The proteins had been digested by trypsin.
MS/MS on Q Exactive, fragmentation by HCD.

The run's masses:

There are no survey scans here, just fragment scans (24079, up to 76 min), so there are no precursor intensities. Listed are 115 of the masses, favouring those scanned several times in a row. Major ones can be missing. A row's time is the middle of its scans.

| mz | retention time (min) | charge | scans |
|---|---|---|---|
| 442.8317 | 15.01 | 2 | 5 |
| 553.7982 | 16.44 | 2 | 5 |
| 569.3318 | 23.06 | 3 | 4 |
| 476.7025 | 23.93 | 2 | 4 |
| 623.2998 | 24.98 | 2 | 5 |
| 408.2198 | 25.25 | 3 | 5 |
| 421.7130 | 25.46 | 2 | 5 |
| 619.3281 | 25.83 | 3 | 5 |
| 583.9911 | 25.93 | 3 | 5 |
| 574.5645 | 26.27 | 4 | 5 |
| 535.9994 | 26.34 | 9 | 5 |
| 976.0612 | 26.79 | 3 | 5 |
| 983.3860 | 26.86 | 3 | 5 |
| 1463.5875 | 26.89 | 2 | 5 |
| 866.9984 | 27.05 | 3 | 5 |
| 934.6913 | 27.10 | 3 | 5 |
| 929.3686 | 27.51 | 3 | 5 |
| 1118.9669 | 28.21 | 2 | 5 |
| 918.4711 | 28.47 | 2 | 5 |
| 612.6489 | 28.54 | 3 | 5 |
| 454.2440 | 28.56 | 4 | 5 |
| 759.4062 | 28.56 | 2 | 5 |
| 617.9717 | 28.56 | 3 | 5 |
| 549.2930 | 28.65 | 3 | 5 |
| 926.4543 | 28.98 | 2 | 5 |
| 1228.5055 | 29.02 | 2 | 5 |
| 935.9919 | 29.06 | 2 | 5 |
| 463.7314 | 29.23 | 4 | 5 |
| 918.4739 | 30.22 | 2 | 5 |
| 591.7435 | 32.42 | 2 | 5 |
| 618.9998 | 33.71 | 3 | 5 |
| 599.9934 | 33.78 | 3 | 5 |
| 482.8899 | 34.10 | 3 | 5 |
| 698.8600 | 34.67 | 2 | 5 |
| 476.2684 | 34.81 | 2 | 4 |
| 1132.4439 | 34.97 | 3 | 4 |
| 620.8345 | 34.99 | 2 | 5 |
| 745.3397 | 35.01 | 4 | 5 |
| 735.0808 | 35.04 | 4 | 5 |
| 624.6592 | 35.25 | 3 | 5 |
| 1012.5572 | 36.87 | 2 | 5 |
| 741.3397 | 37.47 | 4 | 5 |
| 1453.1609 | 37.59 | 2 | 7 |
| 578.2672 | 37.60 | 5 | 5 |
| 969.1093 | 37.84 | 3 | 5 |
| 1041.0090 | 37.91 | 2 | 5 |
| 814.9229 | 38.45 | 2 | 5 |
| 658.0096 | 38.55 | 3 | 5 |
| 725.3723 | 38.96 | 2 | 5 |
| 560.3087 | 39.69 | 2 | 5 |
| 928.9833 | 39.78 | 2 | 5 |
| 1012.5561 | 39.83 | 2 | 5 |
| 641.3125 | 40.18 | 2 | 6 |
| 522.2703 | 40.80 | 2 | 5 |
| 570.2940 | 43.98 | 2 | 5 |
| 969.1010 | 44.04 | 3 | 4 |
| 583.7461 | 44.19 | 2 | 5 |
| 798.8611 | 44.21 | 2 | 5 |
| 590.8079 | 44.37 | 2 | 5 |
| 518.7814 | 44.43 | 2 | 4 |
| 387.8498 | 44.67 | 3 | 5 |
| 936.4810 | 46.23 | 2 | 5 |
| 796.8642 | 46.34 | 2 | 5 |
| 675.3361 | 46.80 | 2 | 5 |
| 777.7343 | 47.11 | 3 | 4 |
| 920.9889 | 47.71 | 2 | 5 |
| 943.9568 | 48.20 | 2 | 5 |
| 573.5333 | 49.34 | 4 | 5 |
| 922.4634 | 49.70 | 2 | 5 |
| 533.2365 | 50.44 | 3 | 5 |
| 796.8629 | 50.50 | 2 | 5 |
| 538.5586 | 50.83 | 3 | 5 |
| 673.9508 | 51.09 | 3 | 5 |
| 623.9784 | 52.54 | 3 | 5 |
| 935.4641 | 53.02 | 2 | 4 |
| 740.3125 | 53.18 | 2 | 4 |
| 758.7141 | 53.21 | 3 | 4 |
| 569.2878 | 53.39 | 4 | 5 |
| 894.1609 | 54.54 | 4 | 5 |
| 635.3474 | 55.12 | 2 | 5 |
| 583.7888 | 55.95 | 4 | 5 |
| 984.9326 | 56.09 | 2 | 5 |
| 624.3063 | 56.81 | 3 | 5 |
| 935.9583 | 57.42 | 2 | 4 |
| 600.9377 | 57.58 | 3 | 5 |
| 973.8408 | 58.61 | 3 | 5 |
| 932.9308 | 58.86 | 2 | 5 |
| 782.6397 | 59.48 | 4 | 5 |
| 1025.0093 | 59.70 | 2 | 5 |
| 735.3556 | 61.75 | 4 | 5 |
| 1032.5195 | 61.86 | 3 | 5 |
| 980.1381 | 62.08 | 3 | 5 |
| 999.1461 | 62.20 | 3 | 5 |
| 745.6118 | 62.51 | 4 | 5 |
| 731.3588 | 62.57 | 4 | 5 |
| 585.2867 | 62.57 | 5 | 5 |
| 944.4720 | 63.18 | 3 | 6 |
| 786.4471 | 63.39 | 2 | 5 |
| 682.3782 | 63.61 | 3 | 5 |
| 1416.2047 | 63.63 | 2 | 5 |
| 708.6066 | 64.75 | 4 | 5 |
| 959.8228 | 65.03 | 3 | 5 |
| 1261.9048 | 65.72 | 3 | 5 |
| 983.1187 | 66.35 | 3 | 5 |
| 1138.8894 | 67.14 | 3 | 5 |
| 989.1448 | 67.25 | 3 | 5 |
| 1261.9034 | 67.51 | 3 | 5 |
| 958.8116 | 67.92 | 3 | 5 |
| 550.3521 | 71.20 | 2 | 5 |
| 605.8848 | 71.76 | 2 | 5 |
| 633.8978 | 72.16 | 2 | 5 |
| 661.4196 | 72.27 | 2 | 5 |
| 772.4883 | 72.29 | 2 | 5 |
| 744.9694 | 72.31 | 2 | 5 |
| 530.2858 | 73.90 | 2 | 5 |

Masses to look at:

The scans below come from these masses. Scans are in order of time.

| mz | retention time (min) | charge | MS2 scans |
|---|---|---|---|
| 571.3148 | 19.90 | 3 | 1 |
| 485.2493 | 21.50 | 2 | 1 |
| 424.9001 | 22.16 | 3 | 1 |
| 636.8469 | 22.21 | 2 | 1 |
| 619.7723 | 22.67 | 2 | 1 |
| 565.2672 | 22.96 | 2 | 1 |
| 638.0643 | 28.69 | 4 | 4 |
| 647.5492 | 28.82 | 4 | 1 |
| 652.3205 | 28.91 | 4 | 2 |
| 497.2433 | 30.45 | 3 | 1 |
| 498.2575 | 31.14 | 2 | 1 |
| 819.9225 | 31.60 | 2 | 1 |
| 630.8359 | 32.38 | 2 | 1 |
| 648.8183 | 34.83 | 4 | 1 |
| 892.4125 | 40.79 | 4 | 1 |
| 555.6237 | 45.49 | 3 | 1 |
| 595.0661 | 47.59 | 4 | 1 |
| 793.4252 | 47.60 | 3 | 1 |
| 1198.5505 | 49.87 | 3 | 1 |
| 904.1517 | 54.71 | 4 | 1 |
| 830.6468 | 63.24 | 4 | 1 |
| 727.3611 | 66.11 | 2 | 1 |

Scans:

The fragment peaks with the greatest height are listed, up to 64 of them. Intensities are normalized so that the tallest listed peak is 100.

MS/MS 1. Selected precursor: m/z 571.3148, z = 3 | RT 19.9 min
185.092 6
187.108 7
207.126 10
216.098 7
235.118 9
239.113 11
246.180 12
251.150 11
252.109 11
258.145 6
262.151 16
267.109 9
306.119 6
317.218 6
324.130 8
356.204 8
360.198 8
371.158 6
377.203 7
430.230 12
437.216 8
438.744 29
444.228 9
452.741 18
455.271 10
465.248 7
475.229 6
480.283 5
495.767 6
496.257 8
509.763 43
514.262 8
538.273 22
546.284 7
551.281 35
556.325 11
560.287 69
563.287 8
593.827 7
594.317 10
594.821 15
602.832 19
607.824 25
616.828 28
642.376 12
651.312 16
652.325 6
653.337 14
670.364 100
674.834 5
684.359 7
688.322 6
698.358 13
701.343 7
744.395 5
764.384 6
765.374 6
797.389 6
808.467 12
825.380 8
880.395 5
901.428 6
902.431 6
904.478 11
Putative peptide: RQAVTNPHNTLYAVK
Confidence: 0.99
Lower-ranked matches: -
Matched peaks:
185.092 6 n/a
187.108 7 n/a
207.126 10 int(PH-CO)
216.098 7 int(TN)
235.118 9 int(PH)
239.113 11 n/a
246.180 12 y2+
251.150 11 n/a
252.109 11 int(HN)
258.145 6 n/a
262.151 16 n/a
267.109 9 n/a
306.119 6 n/a
317.218 6 y3+
324.130 8 n/a
356.204 8 b3+
360.198 8 n/a
371.158 6 n/a
377.203 7 n/a
430.230 12 n/a
437.216 8 n/a
438.744 29 n/a
444.228 9 b8-NH3++
452.741 18 b8++
455.271 10 b4+
465.248 7 n/a
475.229 6 n/a
480.283 5 y4+
495.767 6 n/a
496.257 8 n/a
509.763 43 b9++
514.262 8 n/a
538.273 22 n/a
546.284 7 n/a
551.281 35 b10-H2O++
556.325 11 b5+
560.287 69 b10++
563.287 8 n/a
593.827 7 n/a
594.317 10 n/a
594.821 15 n/a
602.832 19 n/a
607.824 25 b11-H2O++
616.828 28 b11++
642.376 12 n/a
651.312 16 n/a
652.325 6 n/a
653.337 14 b6-NH3+
670.364 100 b6+
674.834 5 n/a
684.359 7 n/a
688.322 6 n/a
698.358 13 b12++
701.343 7 n/a
744.395 5 n/a
764.384 6 n/a
765.374 6 n/a
797.389 6 n/a
808.467 12 y7+
825.380 8 n/a
880.395 5 n/a
901.428 6 n/a
902.431 6 n/a
904.478 11 b8+

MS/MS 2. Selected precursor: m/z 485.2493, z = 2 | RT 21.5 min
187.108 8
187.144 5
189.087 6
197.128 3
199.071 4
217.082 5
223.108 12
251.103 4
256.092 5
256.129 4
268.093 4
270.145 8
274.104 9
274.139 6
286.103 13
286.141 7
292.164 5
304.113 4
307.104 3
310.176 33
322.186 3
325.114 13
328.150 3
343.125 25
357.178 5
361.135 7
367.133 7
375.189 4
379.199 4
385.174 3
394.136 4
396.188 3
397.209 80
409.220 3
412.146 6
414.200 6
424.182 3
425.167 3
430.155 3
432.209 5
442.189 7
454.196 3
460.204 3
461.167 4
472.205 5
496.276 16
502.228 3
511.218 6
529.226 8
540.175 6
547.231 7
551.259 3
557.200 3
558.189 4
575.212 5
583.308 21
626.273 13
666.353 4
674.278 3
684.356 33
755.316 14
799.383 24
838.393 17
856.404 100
Putative peptide: IGDTSVSYK
Confidence: 0.99
Lower-ranked matches: -
Matched peaks:
187.108 8 int(SV)
187.144 5 n/a
189.087 6 int(TS)
197.128 3 n/a
199.071 4 int(DT-H2O)
217.082 5 int(DT)
223.108 12 int(SY-CO)
251.103 4 int(SY)
256.092 5 int(GDT-H2O)
256.129 4 int(SVS-H2O)
268.093 4 n/a
270.145 8 n/a
274.104 9 int(GDT)
274.139 6 int(SVS)
286.103 13 int(DTS-H2O)
286.141 7 b3+
292.164 5 y2-H2O+
304.113 4 int(DTS)
307.104 3 n/a
310.176 33 y2+
322.186 3 n/a
325.114 13 n/a
328.150 3 n/a
343.125 25 n/a
357.178 5 n/a
361.135 7 int(GDTS)
367.133 7 n/a
375.189 4 int(TSVS)
379.199 4 y3-H2O+
385.174 3 n/a
394.136 4 n/a
396.188 3 n/a
397.209 80 y3+
409.220 3 n/a
412.146 6 n/a
414.200 6 n/a
424.182 3 n/a
425.167 3 n/a
430.155 3 n/a
432.209 5 n/a
442.189 7 n/a
454.196 3 n/a
460.204 3 n/a
461.167 4 n/a
472.205 5 n/a
496.276 16 y4+
502.228 3 n/a
511.218 6 n/a
529.226 8 n/a
540.175 6 n/a
547.231 7 n/a
551.259 3 n/a
557.200 3 n/a
558.189 4 n/a
575.212 5 n/a
583.308 21 y5+
626.273 13 n/a
666.353 4 n/a
674.278 3 n/a
684.356 33 y6+
755.316 14 n/a
799.383 24 y7+
838.393 17 y8-H2O+
856.404 100 y8+

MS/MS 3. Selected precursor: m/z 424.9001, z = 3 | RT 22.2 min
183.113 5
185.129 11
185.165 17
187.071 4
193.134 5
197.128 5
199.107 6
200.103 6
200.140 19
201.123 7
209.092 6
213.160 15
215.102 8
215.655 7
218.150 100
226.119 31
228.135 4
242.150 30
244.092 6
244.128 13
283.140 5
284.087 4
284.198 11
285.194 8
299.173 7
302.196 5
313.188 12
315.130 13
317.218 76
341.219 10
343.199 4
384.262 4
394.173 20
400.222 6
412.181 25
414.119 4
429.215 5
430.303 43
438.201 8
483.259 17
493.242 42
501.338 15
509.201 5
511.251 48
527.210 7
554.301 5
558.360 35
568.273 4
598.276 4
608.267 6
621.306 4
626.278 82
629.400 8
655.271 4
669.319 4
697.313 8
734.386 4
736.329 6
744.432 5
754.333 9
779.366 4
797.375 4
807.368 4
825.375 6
Putative peptide: EGDKVDAGAIVAK
Confidence: 0.99
Lower-ranked matches: -
Matched peaks:
183.113 5 n/a
185.129 11 int(AI)
185.165 17 int(IV-CO)
187.071 4 b2+
193.134 5 n/a
197.128 5 n/a
199.107 6 n/a
200.103 6 int(AGA)
200.140 19 y2-H2O+
201.123 7 y2-NH3+
209.092 6 n/a
213.160 15 int(IV)
215.102 8 int(VD)
215.655 7 y4++
218.150 100 y2+
226.119 31 n/a
228.135 4 n/a
242.150 30 int(GAI)
244.092 6 int(DAG)
244.128 13 int(DK)
283.140 5 n/a
284.087 4 b3-H2O+
284.198 11 int(AIV)
285.194 8 n/a
299.173 7 n/a
302.196 5 n/a
313.188 12 int(AGAI)
315.130 13 int(DAGA)
317.218 76 y3+
341.219 10 int(GAIV)
343.199 4 int(DKV)
384.262 4 n/a
394.173 20 n/a
400.222 6 int(GDKV)
412.181 25 b4-H2O+
414.119 4 n/a
429.215 5 n/a
430.303 43 y4+
438.201 8 n/a
483.259 17 n/a
493.242 42 n/a
501.338 15 y5+
509.201 5 n/a
511.251 48 b5-H2O+
527.210 7 n/a
554.301 5 n/a
558.360 35 y6+
568.273 4 n/a
598.276 4 n/a
608.267 6 n/a
621.306 4 n/a
626.278 82 b6-H2O+
629.400 8 y7+
655.271 4 n/a
669.319 4 n/a
697.313 8 b7-H2O+
734.386 4 n/a
736.329 6 n/a
744.432 5 y8+
754.333 9 b8-H2O+
779.366 4 n/a
797.375 4 n/a
807.368 4 n/a
825.375 6 b9-H2O+

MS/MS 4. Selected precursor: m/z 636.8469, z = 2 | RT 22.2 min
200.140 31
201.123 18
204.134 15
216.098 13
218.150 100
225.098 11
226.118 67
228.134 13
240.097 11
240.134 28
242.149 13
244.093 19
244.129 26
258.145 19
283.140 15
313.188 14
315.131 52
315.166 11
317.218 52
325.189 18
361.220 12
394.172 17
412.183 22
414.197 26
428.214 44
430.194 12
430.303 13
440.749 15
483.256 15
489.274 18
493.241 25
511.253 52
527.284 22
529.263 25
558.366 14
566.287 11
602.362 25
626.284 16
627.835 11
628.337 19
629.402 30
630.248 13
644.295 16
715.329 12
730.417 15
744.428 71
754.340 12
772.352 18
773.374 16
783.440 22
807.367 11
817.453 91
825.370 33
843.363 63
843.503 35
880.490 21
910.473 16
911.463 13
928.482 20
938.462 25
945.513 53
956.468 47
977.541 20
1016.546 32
Same neutral mass as scan 3, at another charge and at about the same time. The peaks in common include scan 3's y2+, y3+, y4+, y6+, y7+ and y8+.
Putative peptide: EGDKVDAGAIVAK
Confidence: 0.99
Lower-ranked matches: -
Matched peaks:
200.140 31 y2-H2O+
201.123 18 y2-NH3+
204.134 15 n/a
216.098 13 n/a
218.150 100 y2+
225.098 11 n/a
226.118 67 n/a
228.134 13 n/a
240.097 11 n/a
240.134 28 n/a
242.149 13 int(GAI)
244.093 19 int(DAG)
244.129 26 n/a
258.145 19 n/a
283.140 15 n/a
313.188 14 int(AGAI)
315.131 52 int(DAGA)
315.166 11 n/a
317.218 52 y3+
325.189 18 n/a
361.220 12 n/a
394.172 17 n/a
412.183 22 b4-H2O+
414.197 26 n/a
428.214 44 n/a
430.194 12 b4+
430.303 13 y4+
440.749 15 n/a
483.256 15 n/a
489.274 18 n/a
493.241 25 n/a
511.253 52 b5-H2O+
527.284 22 n/a
529.263 25 b5+
558.366 14 y6+
566.287 11 n/a
602.362 25 n/a
626.284 16 b6-H2O+
627.835 11 parent-H2O++
628.337 19 parent-NH3++
629.402 30 y7+
630.248 13 n/a
644.295 16 b6+
715.329 12 b7+
730.417 15 n/a
744.428 71 y8+
754.340 12 b8-H2O+
772.352 18 b8+
773.374 16 n/a
783.440 22 n/a
807.367 11 n/a
817.453 91 n/a
825.370 33 b9-H2O+
843.363 63 n/a
843.503 35 y9+
880.490 21 n/a
910.473 16 n/a
911.463 13 n/a
928.482 20 a10+
938.462 25 b10-H2O+
945.513 53 n/a
956.468 47 b10+
977.541 20 n/a
1016.546 32 n/a

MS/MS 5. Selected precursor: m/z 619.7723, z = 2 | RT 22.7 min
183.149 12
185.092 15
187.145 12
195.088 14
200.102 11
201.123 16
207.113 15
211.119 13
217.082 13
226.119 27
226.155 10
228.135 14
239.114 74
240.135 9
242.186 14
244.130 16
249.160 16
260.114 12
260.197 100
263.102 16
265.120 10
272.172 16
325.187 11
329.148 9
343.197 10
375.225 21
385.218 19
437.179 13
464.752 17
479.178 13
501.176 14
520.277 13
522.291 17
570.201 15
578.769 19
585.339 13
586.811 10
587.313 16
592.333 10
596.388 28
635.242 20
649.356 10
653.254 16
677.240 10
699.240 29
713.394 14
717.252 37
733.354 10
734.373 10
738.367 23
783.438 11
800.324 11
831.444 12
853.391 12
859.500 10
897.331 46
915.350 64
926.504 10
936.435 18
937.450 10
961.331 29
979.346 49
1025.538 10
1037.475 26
Putative peptide: HTM(ox)DSEFDIK
Confidence: 0.99
Lower-ranked matches: -
Matched peaks:
183.149 12 n/a
185.092 15 n/a
187.145 12 n/a
195.088 14 n/a
200.102 11 n/a
201.123 16 n/a
207.113 15 n/a
211.119 13 a2+
217.082 13 n/a
226.119 27 n/a
226.155 10 n/a
228.135 14 n/a
239.114 74 b2+
240.135 9 n/a
242.186 14 y2-H2O+
244.130 16 n/a
249.160 16 n/a
260.114 12 n/a
260.197 100 y2+
263.102 16 n/a
265.120 10 n/a
272.172 16 n/a
325.187 11 n/a
329.148 9 n/a
343.197 10 n/a
375.225 21 y3+
385.218 19 n/a
437.179 13 b4-CH4SO+
464.752 17 n/a
479.178 13 int(DSEF)
501.176 14 b4+
520.277 13 n/a
522.291 17 y4+
570.201 15 b5-H2O+
578.769 19 n/a
585.339 13 n/a
586.811 10 n/a
587.313 16 n/a
592.333 10 n/a
596.388 28 n/a
635.242 20 n/a
649.356 10 n/a
653.254 16 b6-CH4SO+
677.240 10 n/a
699.240 29 b6-H2O+
713.394 14 n/a
717.252 37 b6+
733.354 10 n/a
734.373 10 n/a
738.367 23 y6+
783.438 11 n/a
800.324 11 b7-CH4SO+
831.444 12 n/a
853.391 12 y7+
859.500 10 n/a
897.331 46 n/a
915.350 64 b8-CH4SO+
926.504 10 n/a
936.435 18 y8-CH4SO+
937.450 10 n/a
961.331 29 b8-H2O+
979.346 49 b8+
1025.538 10 n/a
1037.475 26 y9-CH4SO+

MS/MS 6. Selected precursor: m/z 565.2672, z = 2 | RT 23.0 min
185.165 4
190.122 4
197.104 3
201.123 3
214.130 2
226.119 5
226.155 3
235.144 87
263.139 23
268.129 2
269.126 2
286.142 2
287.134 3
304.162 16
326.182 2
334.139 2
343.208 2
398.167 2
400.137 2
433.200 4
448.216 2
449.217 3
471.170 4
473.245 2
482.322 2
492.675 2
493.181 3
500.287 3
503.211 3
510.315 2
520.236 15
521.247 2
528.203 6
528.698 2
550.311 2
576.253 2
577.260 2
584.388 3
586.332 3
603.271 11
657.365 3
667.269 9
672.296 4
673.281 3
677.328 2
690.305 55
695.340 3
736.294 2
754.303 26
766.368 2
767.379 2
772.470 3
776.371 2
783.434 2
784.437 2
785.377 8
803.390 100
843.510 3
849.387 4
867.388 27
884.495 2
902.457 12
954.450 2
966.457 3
Putative peptide: YVLSM(ox)SEER
Confidence: 0.99
Lower-ranked matches: -
Matched peaks:
185.165 4 n/a
190.122 4 n/a
197.104 3 n/a
201.123 3 int(LS)
214.130 2 n/a
226.119 5 n/a
226.155 3 n/a
235.144 87 a2+
263.139 23 b2+
268.129 2 n/a
269.126 2 n/a
286.142 2 n/a
287.134 3 y2-NH3+
304.162 16 y2+
326.182 2 n/a
334.139 2 y5++
343.208 2 n/a
398.167 2 n/a
400.137 2 n/a
433.200 4 y3+
448.216 2 n/a
449.217 3 n/a
471.170 4 n/a
473.245 2 n/a
482.322 2 n/a
492.675 2 n/a
493.181 3 n/a
500.287 3 n/a
503.211 3 y4-NH3+
510.315 2 n/a
520.236 15 y4+
521.247 2 n/a
528.203 6 n/a
528.698 2 n/a
550.311 2 n/a
576.253 2 n/a
577.260 2 n/a
584.388 3 n/a
586.332 3 n/a
603.271 11 y5-CH4SO+
657.365 3 n/a
667.269 9 y5+
672.296 4 n/a
673.281 3 n/a
677.328 2 n/a
690.305 55 y6-CH4SO+
695.340 3 n/a
736.294 2 y6-H2O+
754.303 26 y6+
766.368 2 n/a
767.379 2 n/a
772.470 3 n/a
776.371 2 n/a
783.434 2 n/a
784.437 2 n/a
785.377 8 n/a
803.390 100 y7-CH4SO+
843.510 3 n/a
849.387 4 n/a
867.388 27 y7+
884.495 2 n/a
902.457 12 y8-CH4SO+
954.450 2 n/a
966.457 3 y8+

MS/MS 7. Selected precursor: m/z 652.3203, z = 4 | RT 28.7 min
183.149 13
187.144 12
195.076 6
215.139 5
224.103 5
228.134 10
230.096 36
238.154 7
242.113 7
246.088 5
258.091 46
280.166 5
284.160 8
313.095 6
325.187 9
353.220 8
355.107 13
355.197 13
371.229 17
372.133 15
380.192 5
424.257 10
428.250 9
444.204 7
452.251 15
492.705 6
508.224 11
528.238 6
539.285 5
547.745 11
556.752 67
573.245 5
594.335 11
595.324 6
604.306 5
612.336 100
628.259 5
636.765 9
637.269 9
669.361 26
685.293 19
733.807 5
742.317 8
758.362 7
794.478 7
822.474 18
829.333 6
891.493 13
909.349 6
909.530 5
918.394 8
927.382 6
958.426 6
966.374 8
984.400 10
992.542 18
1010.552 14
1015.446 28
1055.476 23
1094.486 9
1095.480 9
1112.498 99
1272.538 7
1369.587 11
Putative peptide: not identified

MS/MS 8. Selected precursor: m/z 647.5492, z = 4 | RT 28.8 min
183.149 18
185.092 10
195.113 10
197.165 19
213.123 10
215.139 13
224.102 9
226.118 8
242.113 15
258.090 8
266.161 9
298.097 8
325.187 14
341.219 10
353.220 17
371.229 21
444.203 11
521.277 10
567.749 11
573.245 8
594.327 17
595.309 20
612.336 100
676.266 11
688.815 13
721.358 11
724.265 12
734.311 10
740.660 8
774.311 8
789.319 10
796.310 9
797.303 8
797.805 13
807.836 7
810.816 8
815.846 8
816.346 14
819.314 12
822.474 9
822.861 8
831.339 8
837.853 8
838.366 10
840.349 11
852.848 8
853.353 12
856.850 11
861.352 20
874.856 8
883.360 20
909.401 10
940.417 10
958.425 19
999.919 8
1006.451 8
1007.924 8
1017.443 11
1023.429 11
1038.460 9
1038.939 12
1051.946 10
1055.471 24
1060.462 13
Putative peptide: unknown

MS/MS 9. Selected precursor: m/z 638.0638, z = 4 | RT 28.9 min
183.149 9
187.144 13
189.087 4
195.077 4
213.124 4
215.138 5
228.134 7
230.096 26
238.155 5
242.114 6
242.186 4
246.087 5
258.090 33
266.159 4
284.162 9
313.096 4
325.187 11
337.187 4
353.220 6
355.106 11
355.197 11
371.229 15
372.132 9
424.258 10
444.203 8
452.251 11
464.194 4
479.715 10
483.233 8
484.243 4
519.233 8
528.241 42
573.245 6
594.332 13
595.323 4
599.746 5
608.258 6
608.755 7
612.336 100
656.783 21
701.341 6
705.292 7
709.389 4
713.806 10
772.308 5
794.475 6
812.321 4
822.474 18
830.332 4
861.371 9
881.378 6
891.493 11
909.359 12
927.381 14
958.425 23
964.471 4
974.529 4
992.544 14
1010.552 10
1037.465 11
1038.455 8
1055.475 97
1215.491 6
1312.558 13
Putative peptide: KLEPSGPISTINPC(cam)PPC(cam)KEC(cam)HK
Confidence: 0.99
Lower-ranked matches: -
Matched peaks:
183.149 9 n/a
187.144 13 int(TI-CO)
189.087 4 int(ST)
195.077 4 n/a
213.124 4 n/a
215.138 5 int(TI)
228.134 7 int(IN)
230.096 26 int(PC(cam)-CO)
238.155 5 n/a
242.114 6 int(PSG)
242.186 4 b2+
246.087 5 n/a
258.090 33 int(PC(cam))
266.159 4 y2-H2O+
284.162 9 n/a
313.096 4 n/a
325.187 11 int(INP)
337.187 4 n/a
353.220 6 b3-H2O+
355.106 11 n/a
355.197 11 b7++
371.229 15 b3+
372.132 9 int(NPC(cam))
424.258 10 n/a
444.203 8 y3+
452.251 11 int(PSGPI)
464.194 4 n/a
479.715 10 y7++
483.233 8 n/a
484.243 4 n/a
519.233 8 y8-H2O++
528.241 42 y8++
573.245 6 y4+
594.332 13 n/a
595.323 4 n/a
599.746 5 y9-NH3++
608.258 6 y9++
608.755 7 y9++ M+1
612.336 100 b6+
656.783 21 y10++
701.341 6 y5+
705.292 7 y11-NH3++
709.389 4 b7+
713.806 10 y11++
772.308 5 int(PPC(cam)KEC(cam))
794.475 6 a8+
812.321 4 int(PC(cam)KEC(cam)H)
822.474 18 b8+
830.332 4 n/a
861.371 9 y6+
881.378 6 n/a
891.493 11 b9-H2O+
909.359 12 n/a
927.381 14 n/a
958.425 23 y7+
964.471 4 n/a
974.529 4 n/a
992.544 14 b10-H2O+
1010.552 10 b10+
1037.465 11 y8-H2O+
1038.455 8 y8-NH3+
1055.475 97 y8+
1215.491 6 n/a
1312.558 13 y10+

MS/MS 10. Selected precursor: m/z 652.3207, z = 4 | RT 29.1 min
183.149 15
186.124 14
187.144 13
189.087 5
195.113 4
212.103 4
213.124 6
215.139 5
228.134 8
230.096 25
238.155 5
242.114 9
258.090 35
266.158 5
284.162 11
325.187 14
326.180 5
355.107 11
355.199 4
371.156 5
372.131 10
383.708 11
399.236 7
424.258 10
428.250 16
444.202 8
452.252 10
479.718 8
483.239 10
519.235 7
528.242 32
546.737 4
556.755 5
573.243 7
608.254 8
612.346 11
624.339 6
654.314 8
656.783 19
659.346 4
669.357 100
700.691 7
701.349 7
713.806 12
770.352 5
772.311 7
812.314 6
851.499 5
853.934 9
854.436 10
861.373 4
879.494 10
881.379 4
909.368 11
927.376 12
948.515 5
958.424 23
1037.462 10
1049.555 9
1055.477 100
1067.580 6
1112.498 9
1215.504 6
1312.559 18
Putative peptide: K(cam)LEPSGPISTINPC(cam)PPC(cam)KEC(cam)HK
Confidence: 0.50
Lower-ranked matches: (cam)-KLEPSGPISTINPC(cam)PPC(cam)KEC(cam)HK - 0.40
The doubt is over which residue is modified.
Matched peaks for the leading candidate:
183.149 15 n/a
186.124 14 n/a
187.144 13 int(TI-CO)
189.087 5 int(ST)
195.113 4 int(PP)
212.103 4 int(NP)
213.124 6 n/a
215.139 5 int(TI)
228.134 8 int(IN)
230.096 25 int(PC(cam)-CO)
238.155 5 n/a
242.114 9 int(PSG)
258.090 35 int(PC(cam))
266.158 5 n/a
284.162 11 n/a
325.187 14 int(INP)
326.180 5 b6-H2O++
355.107 11 n/a
355.199 4 int(SGPI)
371.156 5 int(EPSG)
372.131 10 int(NPC(cam))
383.708 11 b7++
399.236 7 n/a
424.258 10 n/a
428.250 16 b3+
444.202 8 y3+
452.252 10 int(PSGPI)
479.718 8 y7++
483.239 10 int(PPC(cam)K)
519.235 7 y8-H2O++
528.242 32 y8++
546.737 4 n/a
556.755 5 n/a
573.243 7 y4+
608.254 8 y9++
612.346 11 n/a
624.339 6 n/a
654.314 8 n/a
656.783 19 y10++
659.346 4 n/a
669.357 100 b6+
700.691 7 n/a
701.349 7 n/a
713.806 12 y11++
770.352 5 y12++
772.311 7 int(PPC(cam)KEC(cam))
812.314 6 int(PC(cam)KEC(cam)H)
851.499 5 a8+
853.934 9 n/a
854.436 10 n/a
861.373 4 y6+
879.494 10 b8+
881.379 4 n/a
909.368 11 n/a
927.376 12 n/a
948.515 5 b9-H2O+
958.424 23 y7+
1037.462 10 y8-H2O+
1049.555 9 b10-H2O+
1055.477 100 y8+
1067.580 6 b10+
1112.498 9 n/a
1215.504 6 y9+
1312.559 18 y10+

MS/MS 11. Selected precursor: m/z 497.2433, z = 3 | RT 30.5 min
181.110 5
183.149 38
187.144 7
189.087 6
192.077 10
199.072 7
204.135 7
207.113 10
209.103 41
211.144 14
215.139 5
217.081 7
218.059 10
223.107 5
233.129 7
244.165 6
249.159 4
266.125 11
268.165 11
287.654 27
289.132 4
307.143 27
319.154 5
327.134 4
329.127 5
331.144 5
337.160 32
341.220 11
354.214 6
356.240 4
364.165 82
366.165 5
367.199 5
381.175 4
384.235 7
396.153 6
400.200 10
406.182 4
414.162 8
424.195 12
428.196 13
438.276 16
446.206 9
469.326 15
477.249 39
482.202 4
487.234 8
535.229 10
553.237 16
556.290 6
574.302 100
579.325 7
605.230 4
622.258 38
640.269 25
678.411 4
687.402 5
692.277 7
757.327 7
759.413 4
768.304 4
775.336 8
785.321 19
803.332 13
Putative peptide: AHQSESYLPIGC(cam)K
Confidence: 0.99
Lower-ranked matches: -
Matched peaks:
181.110 5 a2+
183.149 38 int(LP-CO)
187.144 7 n/a
189.087 6 int(SE-CO)
192.077 10 n/a
199.072 7 int(SE-H2O)
204.135 7 n/a
207.113 10 n/a
209.103 41 b2+
211.144 14 int(LP)
215.139 5 n/a
217.081 7 int(SE)
218.059 10 int(GC(cam))
223.107 5 n/a
233.129 7 n/a
244.165 6 n/a
249.159 4 n/a
266.125 11 int(HQ)
268.165 11 int(PIG)
287.654 27 y5++
289.132 4 y2-H2O+
307.143 27 y2+
319.154 5 b3-H2O+
327.134 4 n/a
329.127 5 n/a
331.144 5 int(IGC(cam))
337.160 32 b3+
341.220 11 n/a
354.214 6 n/a
356.240 4 n/a
364.165 82 y3+
366.165 5 n/a
367.199 5 n/a
381.175 4 n/a
384.235 7 n/a
396.153 6 n/a
400.200 10 n/a
406.182 4 b4-H2O+
414.162 8 n/a
424.195 12 b4+
428.196 13 int(PIGC(cam))
438.276 16 n/a
446.206 9 n/a
469.326 15 n/a
477.249 39 y4+
482.202 4 int(HQSE)
487.234 8 n/a
535.229 10 b5-H2O+
553.237 16 b5+
556.290 6 n/a
574.302 100 y5+
579.325 7 n/a
605.230 4 n/a
622.258 38 b6-H2O+
640.269 25 b6+
678.411 4 n/a
687.402 5 n/a
692.277 7 n/a
757.327 7 n/a
759.413 4 n/a
768.304 4 n/a
775.336 8 a7+
785.321 19 b7-H2O+
803.332 13 b7+

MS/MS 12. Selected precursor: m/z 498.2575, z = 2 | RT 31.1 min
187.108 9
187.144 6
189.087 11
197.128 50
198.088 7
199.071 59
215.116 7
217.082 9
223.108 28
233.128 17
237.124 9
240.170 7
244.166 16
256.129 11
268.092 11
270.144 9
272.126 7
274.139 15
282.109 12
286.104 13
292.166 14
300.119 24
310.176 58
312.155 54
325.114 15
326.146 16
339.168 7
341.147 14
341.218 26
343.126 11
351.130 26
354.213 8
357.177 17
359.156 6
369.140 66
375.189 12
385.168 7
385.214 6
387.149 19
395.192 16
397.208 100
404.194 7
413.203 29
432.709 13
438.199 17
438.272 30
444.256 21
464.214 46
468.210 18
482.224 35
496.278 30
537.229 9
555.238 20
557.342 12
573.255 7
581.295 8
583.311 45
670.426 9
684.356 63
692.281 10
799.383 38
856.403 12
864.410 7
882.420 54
Relative to scan 2, this peptide measures about 26.02 Da heavier. The peaks in common include that scan's y2+, y3+, y4+, y5+, y6+, y7+ and y8+. Shifted by that mass: that scan's b3+ to 312.155.
Putative peptide: (+26)-IGDTSVSYK
Confidence: 0.65
Lower-ranked matches: -
Matched peaks:
187.108 9 n/a
187.144 6 n/a
189.087 11 n/a
197.128 50 b2+
198.088 7 n/a
199.071 59 n/a
215.116 7 n/a
217.082 9 n/a
223.108 28 n/a
233.128 17 n/a
237.124 9 n/a
240.170 7 n/a
244.166 16 n/a
256.129 11 int(SVS-H2O)
268.092 11 n/a
270.144 9 n/a
272.126 7 n/a
274.139 15 int(SVS)
282.109 12 n/a
286.104 13 n/a
292.166 14 y2-H2O+
300.119 24 n/a
310.176 58 y2+
312.155 54 b3+
325.114 15 n/a
326.146 16 n/a
339.168 7 n/a
341.147 14 n/a
341.218 26 n/a
343.126 11 n/a
351.130 26 n/a
354.213 8 n/a
357.177 17 n/a
359.156 6 n/a
369.140 66 n/a
375.189 12 int(TSVS)
385.168 7 n/a
385.214 6 n/a
387.149 19 n/a
395.192 16 b4-H2O+
397.208 100 y3+
404.194 7 n/a
413.203 29 b4+
432.709 13 n/a
438.199 17 n/a
438.272 30 n/a
444.256 21 n/a
464.214 46 n/a
468.210 18 n/a
482.224 35 b5-H2O+
496.278 30 y4+
537.229 9 n/a
555.238 20 n/a
557.342 12 n/a
573.255 7 n/a
581.295 8 b6-H2O+
583.311 45 y5+
670.426 9 n/a
684.356 63 y6+
692.281 10 n/a
799.383 38 y7+
856.403 12 y8+
864.410 7 n/a
882.420 54 n/a

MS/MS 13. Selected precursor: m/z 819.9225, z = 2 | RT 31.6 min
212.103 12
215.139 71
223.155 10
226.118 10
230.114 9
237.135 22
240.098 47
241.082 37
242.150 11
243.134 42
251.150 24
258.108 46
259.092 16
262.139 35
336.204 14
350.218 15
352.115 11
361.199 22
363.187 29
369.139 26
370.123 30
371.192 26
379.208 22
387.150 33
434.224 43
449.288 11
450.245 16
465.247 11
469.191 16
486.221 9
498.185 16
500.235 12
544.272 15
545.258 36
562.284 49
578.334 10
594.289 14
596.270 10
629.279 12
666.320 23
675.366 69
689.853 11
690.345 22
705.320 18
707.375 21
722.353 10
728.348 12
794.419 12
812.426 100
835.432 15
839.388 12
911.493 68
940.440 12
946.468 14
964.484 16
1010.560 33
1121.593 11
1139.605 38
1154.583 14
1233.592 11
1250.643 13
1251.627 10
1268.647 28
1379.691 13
Putative peptide: LEQEEVVHLQATDK
Confidence: 0.99
Lower-ranked matches: -
Matched peaks:
212.103 12 n/a
215.139 71 a2+
223.155 10 int(HL-CO)
226.118 10 n/a
230.114 9 int(EQ-CO)
237.135 22 int(VH)
240.098 47 int(EQ-H2O)
241.082 37 int(EE-H2O)
242.150 11 int(LQ)
243.134 42 b2+
251.150 24 int(HL)
258.108 46 int(EQ)
259.092 16 int(EE)
262.139 35 y2+
336.204 14 int(VVH)
350.218 15 int(VHL)
352.115 11 n/a
361.199 22 n/a
363.187 29 y3+
369.139 26 int(EQE-H2O)
370.123 30 n/a
371.192 26 b3+
379.208 22 int(HLQ)
387.150 33 int(EQE)
434.224 43 y4+
449.288 11 int(VVHL)
450.245 16 int(HLQA)
465.247 11 int(EVVH)
469.191 16 n/a
486.221 9 int(QEEV)
498.185 16 n/a
500.235 12 b4+
544.272 15 y5-H2O+
545.258 36 y5-NH3+
562.284 49 y5+
578.334 10 n/a
594.289 14 n/a
596.270 10 n/a
629.279 12 b5+
666.320 23 n/a
675.366 69 y6+
689.853 11 y12-H2O++
690.345 22 y12-NH3++
705.320 18 n/a
707.375 21 n/a
722.353 10 n/a
728.348 12 b6+
794.419 12 y7-H2O+
812.426 100 y7+
835.432 15 n/a
839.388 12 n/a
911.493 68 y8+
940.440 12 n/a
946.468 14 b8-H2O+
964.484 16 n/a
1010.560 33 y9+
1121.593 11 y10-H2O+
1139.605 38 y10+
1154.583 14 n/a
1233.592 11 n/a
1250.643 13 y11-H2O+
1251.627 10 y11-NH3+
1268.647 28 y11+
1379.691 13 y12-NH3+

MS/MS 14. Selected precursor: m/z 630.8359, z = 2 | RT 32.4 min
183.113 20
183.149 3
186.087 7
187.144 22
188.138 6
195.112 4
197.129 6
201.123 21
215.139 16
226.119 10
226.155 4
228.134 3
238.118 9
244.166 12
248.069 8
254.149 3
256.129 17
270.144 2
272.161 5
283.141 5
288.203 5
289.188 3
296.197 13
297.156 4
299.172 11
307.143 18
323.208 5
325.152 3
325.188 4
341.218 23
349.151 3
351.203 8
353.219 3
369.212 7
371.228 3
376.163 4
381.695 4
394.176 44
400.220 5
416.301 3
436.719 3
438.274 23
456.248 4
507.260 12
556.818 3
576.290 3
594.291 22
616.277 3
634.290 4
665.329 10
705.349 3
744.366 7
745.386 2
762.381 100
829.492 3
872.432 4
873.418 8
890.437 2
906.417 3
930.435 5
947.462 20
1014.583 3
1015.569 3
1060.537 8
Putative peptide: VTIGQPASISC(cam)K
Confidence: 0.99
Lower-ranked matches: -
Matched peaks:
183.113 20 b2-H2O+
183.149 3 n/a
186.087 7 int(GQ)
187.144 22 int(TI-CO)
188.138 6 n/a
195.112 4 n/a
197.129 6 int(TI-H2O)
201.123 21 b2+
215.139 16 int(TI)
226.119 10 int(QP)
226.155 4 n/a
228.134 3 n/a
238.118 9 int(PAS-H2O)
244.166 12 n/a
248.069 8 int(SC(cam))
254.149 3 int(TIG-H2O)
256.129 17 int(PAS)
270.144 2 n/a
272.161 5 int(TIG)
283.141 5 int(GQP)
288.203 5 n/a
289.188 3 n/a
296.197 13 b3-H2O+
297.156 4 int(QPA)
299.172 11 int(IGQ)
307.143 18 y2+
323.208 5 n/a
325.152 3 n/a
325.188 4 n/a
341.218 23 n/a
349.151 3 n/a
351.203 8 n/a
353.219 3 b4-H2O+
369.212 7 int(PASI)
371.228 3 b4+
376.163 4 y3-H2O+
381.695 4 y7++
394.176 44 y3+
400.220 5 int(TIGQ)
416.301 3 n/a
436.719 3 y8-H2O++
438.274 23 n/a
456.248 4 int(PASIS)
507.260 12 y4+
556.818 3 n/a
576.290 3 n/a
594.291 22 y5+
616.277 3 int(PASISC(cam))
634.290 4 n/a
665.329 10 y6+
705.349 3 n/a
744.366 7 y7-H2O+
745.386 2 n/a
762.381 100 y7+
829.492 3 n/a
872.432 4 y8-H2O+
873.418 8 y8-NH3+
890.437 2 y8+
906.417 3 n/a
930.435 5 y9-NH3+
947.462 20 y9+
1014.583 3 n/a
1015.569 3 n/a
1060.537 8 y10+

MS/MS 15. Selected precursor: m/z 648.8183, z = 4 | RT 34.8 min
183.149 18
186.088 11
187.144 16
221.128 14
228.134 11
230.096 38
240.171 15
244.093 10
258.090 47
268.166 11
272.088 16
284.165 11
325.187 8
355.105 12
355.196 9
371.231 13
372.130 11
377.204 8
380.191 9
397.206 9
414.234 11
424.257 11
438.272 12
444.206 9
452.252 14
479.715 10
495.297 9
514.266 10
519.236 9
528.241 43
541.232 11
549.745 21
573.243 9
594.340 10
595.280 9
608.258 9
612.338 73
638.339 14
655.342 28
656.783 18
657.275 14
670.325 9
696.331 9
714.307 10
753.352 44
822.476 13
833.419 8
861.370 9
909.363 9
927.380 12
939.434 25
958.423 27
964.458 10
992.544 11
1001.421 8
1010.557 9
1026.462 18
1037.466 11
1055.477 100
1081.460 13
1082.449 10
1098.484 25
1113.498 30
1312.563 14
Putative peptide: not identified

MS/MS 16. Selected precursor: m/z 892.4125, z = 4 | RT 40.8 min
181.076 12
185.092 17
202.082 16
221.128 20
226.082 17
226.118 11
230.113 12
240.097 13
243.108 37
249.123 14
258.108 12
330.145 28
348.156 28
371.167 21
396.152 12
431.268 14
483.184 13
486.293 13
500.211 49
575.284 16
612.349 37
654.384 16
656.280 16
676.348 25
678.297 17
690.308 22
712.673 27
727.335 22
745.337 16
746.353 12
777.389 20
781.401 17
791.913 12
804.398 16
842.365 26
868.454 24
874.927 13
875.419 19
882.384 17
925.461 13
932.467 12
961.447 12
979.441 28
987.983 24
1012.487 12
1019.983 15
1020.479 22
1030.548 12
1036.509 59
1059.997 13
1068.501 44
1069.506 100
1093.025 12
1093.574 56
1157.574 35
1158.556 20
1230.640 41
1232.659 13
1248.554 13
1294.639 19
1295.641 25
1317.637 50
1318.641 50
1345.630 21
Putative peptide: NQQEIPSYLNDEPPEGSMKDHPQQQPGM(ox)LSR
Confidence: 0.90
Lower-ranked matches: -
Matched peaks:
181.076 12 n/a
185.092 17 n/a
202.082 16 n/a
221.128 20 n/a
226.082 17 b2-NH3+
226.118 11 n/a
230.113 12 n/a
240.097 13 n/a
243.108 37 b2+
249.123 14 n/a
258.108 12 n/a
330.145 28 int(PSY-H2O)
348.156 28 int(PSY)
371.167 21 b3+
396.152 12 n/a
431.268 14 n/a
483.184 13 b4-NH3+
486.293 13 n/a
500.211 49 b4+
575.284 16 int(PSYLN)
612.349 37 y6-CH4SO+
654.384 16 n/a
656.280 16 n/a
676.348 25 y6+
678.297 17 n/a
690.308 22 int(PSYLND)
712.673 27 y19+++
727.335 22 n/a
745.337 16 n/a
746.353 12 n/a
777.389 20 n/a
781.401 17 n/a
791.913 12 n/a
804.398 16 y7+
842.365 26 n/a
868.454 24 n/a
874.927 13 n/a
875.419 19 n/a
882.384 17 n/a
925.461 13 n/a
932.467 12 y8+
961.447 12 n/a
979.441 28 n/a
987.983 24 y18-CH4SO++
1012.487 12 n/a
1019.983 15 y18++
1020.479 22 y18++ M+1
1030.548 12 n/a
1036.509 59 y19-CH4SO++
1059.997 13 y19-NH3++
1068.501 44 y19++
1069.506 100 n/a
1093.025 12 n/a
1093.574 56 y10-CH4SO+
1157.574 35 y10+
1158.556 20 n/a
1230.640 41 y11-CH4SO+
1232.659 13 n/a
1248.554 13 n/a
1294.639 19 y11+
1295.641 25 y11+ M+1
1317.637 50 n/a
1318.641 50 n/a
1345.630 21 n/a

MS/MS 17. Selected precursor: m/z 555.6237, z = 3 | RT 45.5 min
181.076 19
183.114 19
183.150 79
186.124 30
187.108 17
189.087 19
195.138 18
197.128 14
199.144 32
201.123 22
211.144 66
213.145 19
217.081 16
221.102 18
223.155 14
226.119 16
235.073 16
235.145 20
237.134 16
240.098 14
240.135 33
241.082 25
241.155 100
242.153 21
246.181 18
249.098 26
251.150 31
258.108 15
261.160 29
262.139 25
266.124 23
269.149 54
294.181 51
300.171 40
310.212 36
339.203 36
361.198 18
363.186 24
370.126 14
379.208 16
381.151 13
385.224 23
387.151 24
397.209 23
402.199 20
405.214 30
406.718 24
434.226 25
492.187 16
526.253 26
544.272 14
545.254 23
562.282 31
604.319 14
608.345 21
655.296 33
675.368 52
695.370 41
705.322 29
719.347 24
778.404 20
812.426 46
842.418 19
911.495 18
Relative to scan 13, this peptide measures about 26.02 Da heavier. Shared peaks include scan 13's y2+, y3+, y4+, y5+, y6+, y7+ and y8+. Shifted by that mass: scan 13's b2+ to 269.149, b3+ to 397.209, b4+ to 526.253, b5+ to 655.296.
Putative peptide: (+26)-LEQEEVVHLQATDK
Confidence: 0.85
Lower-ranked matches: -
Matched peaks:
181.076 19 n/a
183.114 19 n/a
183.150 79 n/a
186.124 30 n/a
187.108 17 n/a
189.087 19 n/a
195.138 18 n/a
197.128 14 n/a
199.144 32 n/a
201.123 22 n/a
211.144 66 n/a
213.145 19 n/a
217.081 16 n/a
221.102 18 n/a
223.155 14 n/a
226.119 16 n/a
235.073 16 n/a
235.145 20 n/a
237.134 16 n/a
240.098 14 n/a
240.135 33 n/a
241.082 25 n/a
241.155 100 a2+
242.153 21 n/a
246.181 18 n/a
249.098 26 n/a
251.150 31 n/a
258.108 15 n/a
261.160 29 n/a
262.139 25 y2+
266.124 23 n/a
269.149 54 b2+
294.181 51 n/a
300.171 40 n/a
310.212 36 n/a
339.203 36 n/a
361.198 18 n/a
363.186 24 y3+
370.126 14 n/a
379.208 16 int(HLQ)
381.151 13 n/a
385.224 23 n/a
387.151 24 int(EQE)
397.209 23 b3+
402.199 20 n/a
405.214 30 n/a
406.718 24 y7++
434.226 25 y4+
492.187 16 n/a
526.253 26 b4+
544.272 14 y5-H2O+
545.254 23 y5-NH3+
562.282 31 y5+
604.319 14 n/a
608.345 21 n/a
655.296 33 b5+
675.368 52 y6+
695.370 41 n/a
705.322 29 n/a
719.347 24 n/a
778.404 20 n/a
812.426 46 y7+
842.418 19 n/a
911.495 18 y8+

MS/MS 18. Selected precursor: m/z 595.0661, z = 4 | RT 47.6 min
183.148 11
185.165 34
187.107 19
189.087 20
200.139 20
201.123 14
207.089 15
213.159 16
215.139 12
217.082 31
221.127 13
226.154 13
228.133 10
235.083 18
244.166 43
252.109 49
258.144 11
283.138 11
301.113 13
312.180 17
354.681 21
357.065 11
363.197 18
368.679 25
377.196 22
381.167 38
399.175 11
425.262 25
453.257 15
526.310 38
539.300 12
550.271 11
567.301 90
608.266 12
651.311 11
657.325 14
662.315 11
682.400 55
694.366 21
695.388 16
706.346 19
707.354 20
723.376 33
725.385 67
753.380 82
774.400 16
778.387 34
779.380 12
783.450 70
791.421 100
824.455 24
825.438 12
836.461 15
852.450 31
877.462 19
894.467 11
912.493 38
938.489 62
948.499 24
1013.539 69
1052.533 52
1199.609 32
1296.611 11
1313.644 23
Putative peptide: GRAPANWVLVNGETETGVTLHR
Confidence: 0.99
Lower-ranked matches: -
Matched peaks:
183.148 11 n/a
185.165 34 int(VL-CO)
187.107 19 n/a
189.087 20 n/a
200.139 20 n/a
201.123 14 int(VT)
207.089 15 n/a
213.159 16 int(VL)
215.139 12 int(TL)
217.082 31 n/a
221.127 13 n/a
226.154 13 n/a
228.133 10 n/a
235.083 18 n/a
244.166 43 n/a
252.109 49 n/a
258.144 11 int(TGV)
283.138 11 int(PAN)
301.113 13 int(NGE)
312.180 17 y2+
354.681 21 n/a
357.065 11 n/a
363.197 18 n/a
368.679 25 b7-NH3++
377.196 22 b7++
381.167 38 n/a
399.175 11 n/a
425.262 25 y3+
453.257 15 b5+
526.310 38 y4+
539.300 12 n/a
550.271 11 b6-NH3+
567.301 90 b6+
608.266 12 n/a
651.311 11 n/a
657.325 14 y12++
662.315 11 n/a
682.400 55 y6+
694.366 21 n/a
695.388 16 n/a
706.346 19 n/a
707.354 20 n/a
723.376 33 n/a
725.385 67 a7+
753.380 82 b7+
774.400 16 n/a
778.387 34 n/a
779.380 12 n/a
783.450 70 y7+
791.421 100 n/a
824.455 24 a8+
825.438 12 n/a
836.461 15 n/a
852.450 31 b8+
877.462 19 n/a
894.467 11 n/a
912.493 38 y8+
938.489 62 n/a
948.499 24 b9-NH3+
1013.539 69 y9+
1052.533 52 n/a
1199.609 32 y11+
1296.611 11 y12-NH3+
1313.644 23 y12+

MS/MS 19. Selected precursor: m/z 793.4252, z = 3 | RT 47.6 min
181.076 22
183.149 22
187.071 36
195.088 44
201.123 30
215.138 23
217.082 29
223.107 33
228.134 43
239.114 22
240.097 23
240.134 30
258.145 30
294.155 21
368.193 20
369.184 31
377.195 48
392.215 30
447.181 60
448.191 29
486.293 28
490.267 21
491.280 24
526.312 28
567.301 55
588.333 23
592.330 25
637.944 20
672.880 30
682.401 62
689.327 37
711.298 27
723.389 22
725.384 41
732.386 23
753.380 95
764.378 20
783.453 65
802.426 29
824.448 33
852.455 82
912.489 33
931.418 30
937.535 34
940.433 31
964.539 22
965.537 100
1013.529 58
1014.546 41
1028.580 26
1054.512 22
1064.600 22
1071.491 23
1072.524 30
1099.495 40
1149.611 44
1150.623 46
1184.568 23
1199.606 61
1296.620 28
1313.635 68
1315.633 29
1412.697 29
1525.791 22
Putative peptide: GRAPANWVLVNGETETGVTLHR via the M+1 peak
Confidence: 0.99
Lower-ranked matches: -
Matched peaks:
181.076 22 n/a
183.149 22 n/a
187.071 36 n/a
195.088 44 n/a
201.123 30 n/a
215.138 23 n/a
217.082 29 n/a
223.107 33 n/a
228.134 43 n/a
239.114 22 n/a
240.097 23 n/a
240.134 30 int(APA)
258.145 30 int(TGV)
294.155 21 n/a
368.193 20 b7-H2O++
369.184 31 n/a
377.195 48 b7++
392.215 30 n/a
447.181 60 n/a
448.191 29 n/a
486.293 28 n/a
490.267 21 n/a
491.280 24 n/a
526.312 28 y4+
567.301 55 b6+
588.333 23 n/a
592.330 25 n/a
637.944 20 n/a
672.880 30 n/a
682.401 62 y6+
689.327 37 n/a
711.298 27 n/a
723.389 22 n/a
725.384 41 a7+
732.386 23 n/a
753.380 95 b7+
764.378 20 n/a
783.453 65 y7+
802.426 29 n/a
824.448 33 n/a
852.455 82 b8+
912.489 33 y8+
931.418 30 n/a
937.535 34 a9+
940.433 31 n/a
964.539 22 n/a
965.537 100 b9+
1013.529 58 y9+
1014.546 41 n/a
1028.580 26 n/a
1054.512 22 n/a
1064.600 22 b10+
1071.491 23 n/a
1072.524 30 n/a
1099.495 40 n/a
1149.611 44 n/a
1150.623 46 n/a
1184.568 23 n/a
1199.606 61 y11+
1296.620 28 y12-NH3+
1313.635 68 y12+
1315.633 29 n/a
1412.697 29 y13+
1525.791 22 y14+

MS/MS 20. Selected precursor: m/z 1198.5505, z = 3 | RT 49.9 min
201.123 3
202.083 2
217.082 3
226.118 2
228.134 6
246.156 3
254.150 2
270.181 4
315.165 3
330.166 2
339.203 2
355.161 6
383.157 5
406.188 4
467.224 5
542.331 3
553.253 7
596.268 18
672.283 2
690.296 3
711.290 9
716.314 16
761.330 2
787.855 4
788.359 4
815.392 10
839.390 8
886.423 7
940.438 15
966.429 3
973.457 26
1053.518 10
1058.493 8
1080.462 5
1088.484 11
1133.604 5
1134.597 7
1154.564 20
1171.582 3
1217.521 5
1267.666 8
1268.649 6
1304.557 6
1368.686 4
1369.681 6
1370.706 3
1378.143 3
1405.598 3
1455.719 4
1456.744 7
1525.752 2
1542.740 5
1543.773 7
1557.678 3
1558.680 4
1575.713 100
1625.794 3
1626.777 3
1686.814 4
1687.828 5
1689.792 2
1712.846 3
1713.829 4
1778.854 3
Putative peptide: GKATLTADTSSSTAYM(ox)ELRSLSSEDSAVYFC(cam)AR via the M+2 peak
Confidence: 0.90
Lower-ranked matches: -
Matched peaks:
201.123 3 n/a
202.083 2 n/a
217.082 3 n/a
226.118 2 n/a
228.134 6 n/a
246.156 3 y2+
254.150 2 n/a
270.181 4 n/a
315.165 3 n/a
330.166 2 n/a
339.203 2 n/a
355.161 6 n/a
383.157 5 n/a
406.188 4 y3+
467.224 5 n/a
542.331 3 n/a
553.253 7 y4+
596.268 18 n/a
672.283 2 n/a
690.296 3 n/a
711.290 9 n/a
716.314 16 y5+
761.330 2 n/a
787.855 4 y14-NH3++
788.359 4 y14-NH3++ M+1
815.392 10 y6+
839.390 8 n/a
886.423 7 y7+
940.438 15 n/a
966.429 3 n/a
973.457 26 y8+
1053.518 10 n/a
1058.493 8 n/a
1080.462 5 n/a
1088.484 11 y9+
1133.604 5 n/a
1134.597 7 n/a
1154.564 20 n/a
1171.582 3 n/a
1217.521 5 y10+
1267.666 8 n/a
1268.649 6 n/a
1304.557 6 y11+
1368.686 4 n/a
1369.681 6 n/a
1370.706 3 n/a
1378.143 3 n/a
1405.598 3 n/a
1455.719 4 b15+
1456.744 7 n/a
1525.752 2 n/a
1542.740 5 n/a
1543.773 7 n/a
1557.678 3 n/a
1558.680 4 n/a
1575.713 100 n/a
1625.794 3 n/a
1626.777 3 n/a
1686.814 4 n/a
1687.828 5 n/a
1689.792 2 n/a
1712.846 3 n/a
1713.829 4 n/a
1778.854 3 n/a

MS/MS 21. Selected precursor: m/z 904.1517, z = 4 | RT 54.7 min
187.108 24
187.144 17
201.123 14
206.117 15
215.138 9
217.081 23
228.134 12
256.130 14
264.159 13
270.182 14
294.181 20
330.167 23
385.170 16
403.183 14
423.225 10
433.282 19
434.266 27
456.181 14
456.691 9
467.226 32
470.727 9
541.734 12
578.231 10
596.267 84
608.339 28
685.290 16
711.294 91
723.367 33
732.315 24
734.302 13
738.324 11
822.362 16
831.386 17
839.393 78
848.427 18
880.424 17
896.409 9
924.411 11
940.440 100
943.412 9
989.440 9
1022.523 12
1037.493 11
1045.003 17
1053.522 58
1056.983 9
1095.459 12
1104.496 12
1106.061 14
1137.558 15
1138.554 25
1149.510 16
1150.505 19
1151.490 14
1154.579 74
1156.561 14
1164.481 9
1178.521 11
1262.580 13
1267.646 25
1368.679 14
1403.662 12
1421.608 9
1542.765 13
Putative peptide: GKATFTADTSSNTAYM(ox)QLSSLTSEDSAVYYC(cam)AR via the M+1 peak
Confidence: 0.30
Lower-ranked matches: GKATFTADTSSN(deam)TAYM(ox)QLSSLTSEDSAVYYC(cam)AR - 0.25; GKATFTADTSSNTAYM(ox)Q(deam)LSSLTSEDSAVYYC(cam)AR - 0.05
Deamidation and a 13C precursor both add about 1 Da.
Matched peaks for the leading candidate:
187.108 24 n/a
187.144 17 n/a
201.123 14 n/a
206.117 15 n/a
215.138 9 n/a
217.081 23 n/a
228.134 12 n/a
256.130 14 n/a
264.159 13 n/a
270.182 14 n/a
294.181 20 n/a
330.167 23 n/a
385.170 16 n/a
403.183 14 n/a
423.225 10 n/a
433.282 19 n/a
434.266 27 n/a
456.181 14 n/a
456.691 9 n/a
467.226 32 n/a
470.727 9 n/a
541.734 12 n/a
578.231 10 n/a
596.267 84 n/a
608.339 28 n/a
685.290 16 n/a
711.294 91 y12++
723.367 33 n/a
732.315 24 y5+
734.302 13 n/a
738.324 11 n/a
822.362 16 n/a
831.386 17 y6+
839.393 78 n/a
848.427 18 n/a
880.424 17 n/a
896.409 9 b17++
924.411 11 n/a
940.440 100 n/a
943.412 9 n/a
989.440 9 y8+
1022.523 12 n/a
1037.493 11 n/a
1045.003 17 n/a
1053.522 58 n/a
1056.983 9 n/a
1095.459 12 n/a
1104.496 12 y9+
1106.061 14 n/a
1137.558 15 n/a
1138.554 25 n/a
1149.510 16 n/a
1150.505 19 n/a
1151.490 14 n/a
1154.579 74 n/a
1156.561 14 n/a
1164.481 9 n/a
1178.521 11 n/a
1262.580 13 n/a
1267.646 25 n/a
1368.679 14 n/a
1403.662 12 n/a
1421.608 9 y12+
1542.765 13 n/a

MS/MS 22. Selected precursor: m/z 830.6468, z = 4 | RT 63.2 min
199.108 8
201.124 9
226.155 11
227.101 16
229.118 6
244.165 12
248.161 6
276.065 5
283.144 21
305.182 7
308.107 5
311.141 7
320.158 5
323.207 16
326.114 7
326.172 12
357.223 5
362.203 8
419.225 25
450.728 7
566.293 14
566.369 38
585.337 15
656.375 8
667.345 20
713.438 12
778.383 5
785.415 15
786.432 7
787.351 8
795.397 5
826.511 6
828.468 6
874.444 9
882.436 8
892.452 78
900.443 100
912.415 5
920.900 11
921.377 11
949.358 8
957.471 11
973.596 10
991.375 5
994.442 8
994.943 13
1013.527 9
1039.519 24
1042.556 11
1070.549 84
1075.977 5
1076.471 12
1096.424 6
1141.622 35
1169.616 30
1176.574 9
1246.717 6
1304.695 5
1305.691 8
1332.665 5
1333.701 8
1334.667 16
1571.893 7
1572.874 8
Putative peptide: ISRVEAEDLGVYYC(cam)W(ox)QGTHFPQTFGGGTK
Confidence: 0.70
Lower-ranked matches: -
Matched peaks:
199.108 8 n/a
201.124 9 b2+
226.155 11 n/a
227.101 16 n/a
229.118 6 int(VE)
244.165 12 n/a
248.161 6 y2+
276.065 5 n/a
283.144 21 n/a
305.182 7 y3+
308.107 5 n/a
311.141 7 n/a
320.158 5 int(GVY)
323.207 16 n/a
326.114 7 n/a
326.172 12 n/a
357.223 5 b3+
362.203 8 y4+
419.225 25 y5+
450.728 7 b8++
566.293 14 y6+
566.369 38 n/a
585.337 15 b5+
656.375 8 b6+
667.345 20 y7+
713.438 12 n/a
778.383 5 y8-NH3+
785.415 15 b7+
786.432 7 n/a
787.351 8 n/a
795.397 5 y8+
826.511 6 n/a
828.468 6 n/a
874.444 9 y9-H2O+
882.436 8 b8-H2O+
892.452 78 y9+
900.443 100 b8+
912.415 5 y24+++
920.900 11 n/a
921.377 11 n/a
949.358 8 n/a
957.471 11 n/a
973.596 10 n/a
991.375 5 n/a
994.442 8 y17++
994.943 13 y17++ M+1
1013.527 9 b9+
1039.519 24 y10+
1042.556 11 a10+
1070.549 84 b10+
1075.977 5 y18++
1076.471 12 y18++ M+1
1096.424 6 n/a
1141.622 35 a11+
1169.616 30 b11+
1176.574 9 y11+
1246.717 6 n/a
1304.695 5 n/a
1305.691 8 n/a
1332.665 5 b12+
1333.701 8 n/a
1334.667 16 y13+
1571.893 7 n/a
1572.874 8 n/a

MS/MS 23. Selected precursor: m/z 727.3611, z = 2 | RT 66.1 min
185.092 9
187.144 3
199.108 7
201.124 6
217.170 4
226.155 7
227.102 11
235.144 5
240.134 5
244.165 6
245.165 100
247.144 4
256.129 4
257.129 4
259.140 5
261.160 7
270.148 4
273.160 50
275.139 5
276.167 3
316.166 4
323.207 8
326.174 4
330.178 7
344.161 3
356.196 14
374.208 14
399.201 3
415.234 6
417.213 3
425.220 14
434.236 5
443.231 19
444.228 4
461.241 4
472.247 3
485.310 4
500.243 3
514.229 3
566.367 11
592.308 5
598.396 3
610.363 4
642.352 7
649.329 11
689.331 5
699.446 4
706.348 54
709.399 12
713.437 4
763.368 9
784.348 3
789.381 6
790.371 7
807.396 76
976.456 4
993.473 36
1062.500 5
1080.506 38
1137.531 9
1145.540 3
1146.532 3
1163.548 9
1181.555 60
Putative peptide: (+26)-VFTSWTGGGTSATR
Confidence: 0.80
Lower-ranked matches: -
Matched peaks:
185.092 9 n/a
187.144 3 n/a
199.108 7 n/a
201.124 6 n/a
217.170 4 n/a
226.155 7 n/a
227.102 11 n/a
235.144 5 n/a
240.134 5 n/a
244.165 6 n/a
245.165 100 a2+
247.144 4 n/a
256.129 4 n/a
257.129 4 n/a
259.140 5 y2-NH3+
261.160 7 n/a
270.148 4 n/a
273.160 50 b2+
275.139 5 n/a
276.167 3 y2+
316.166 4 n/a
323.207 8 n/a
326.174 4 n/a
330.178 7 y3-NH3+
344.161 3 n/a
356.196 14 b3-H2O+
374.208 14 b3+
399.201 3 n/a
415.234 6 n/a
417.213 3 y4-NH3+
425.220 14 n/a
434.236 5 y4+
443.231 19 b4-H2O+
444.228 4 n/a
461.241 4 b4+
472.247 3 n/a
485.310 4 n/a
500.243 3 n/a
514.229 3 n/a
566.367 11 n/a
592.308 5 y6+
598.396 3 n/a
610.363 4 n/a
642.352 7 n/a
649.329 11 y7+
689.331 5 n/a
699.446 4 n/a
706.348 54 y8+
709.399 12 n/a
713.437 4 n/a
763.368 9 n/a
784.348 3 n/a
789.381 6 y9-H2O+
790.371 7 y9-NH3+
807.396 76 y9+
976.456 4 y10-NH3+
993.473 36 y10+
1062.500 5 y11-H2O+
1080.506 38 y11+
1137.531 9 n/a
1145.540 3 n/a
1146.532 3 n/a
1163.548 9 y12-H2O+
1181.555 60 y12+

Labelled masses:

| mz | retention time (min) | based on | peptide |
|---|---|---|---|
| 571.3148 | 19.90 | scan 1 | RQAVTNPHNTLYAVK |
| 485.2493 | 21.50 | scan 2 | IGDTSVSYK |
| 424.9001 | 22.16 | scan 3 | EGDKVDAGAIVAK |
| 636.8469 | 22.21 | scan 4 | EGDKVDAGAIVAK |
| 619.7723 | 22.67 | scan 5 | HTM(ox)DSEFDIK |
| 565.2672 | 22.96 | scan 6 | YVLSM(ox)SEER |
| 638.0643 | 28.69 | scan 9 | KLEPSGPISTINPC(cam)PPC(cam)KEC(cam)HK |
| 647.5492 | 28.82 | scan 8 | no label |
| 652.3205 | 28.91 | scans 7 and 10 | K(cam)LEPSGPISTINPC(cam)PPC(cam)KEC(cam)HK (site uncertain) |
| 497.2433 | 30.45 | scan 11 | AHQSESYLPIGC(cam)K |
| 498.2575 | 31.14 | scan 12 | (+26)-IGDTSVSYK (uncertain) |
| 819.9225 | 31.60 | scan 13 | LEQEEVVHLQATDK |
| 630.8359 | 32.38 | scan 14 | VTIGQPASISC(cam)K |
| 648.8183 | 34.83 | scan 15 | no label |
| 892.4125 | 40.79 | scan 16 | NQQEIPSYLNDEPPEGSMKDHPQQQPGM(ox)LSR |
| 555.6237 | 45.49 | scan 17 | (+26)-LEQEEVVHLQATDK |
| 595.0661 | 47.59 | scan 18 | GRAPANWVLVNGETETGVTLHR |
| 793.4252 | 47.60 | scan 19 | GRAPANWVLVNGETETGVTLHR via the M+1 peak |
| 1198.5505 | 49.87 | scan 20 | GKATLTADTSSSTAYM(ox)ELRSLSSEDSAVYFC(cam)AR via the M+2 peak |
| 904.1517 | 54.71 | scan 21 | GKATFTADTSSNTAYM(ox)QLSSLTSEDSAVYYC(cam)AR via the M+1 peak (only a guess) |
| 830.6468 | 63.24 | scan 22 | ISRVEAEDLGVYYC(cam)W(ox)QGTHFPQTFGGGTK (uncertain) |
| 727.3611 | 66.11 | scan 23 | (+26)-VFTSWTGGGTSATR (uncertain) |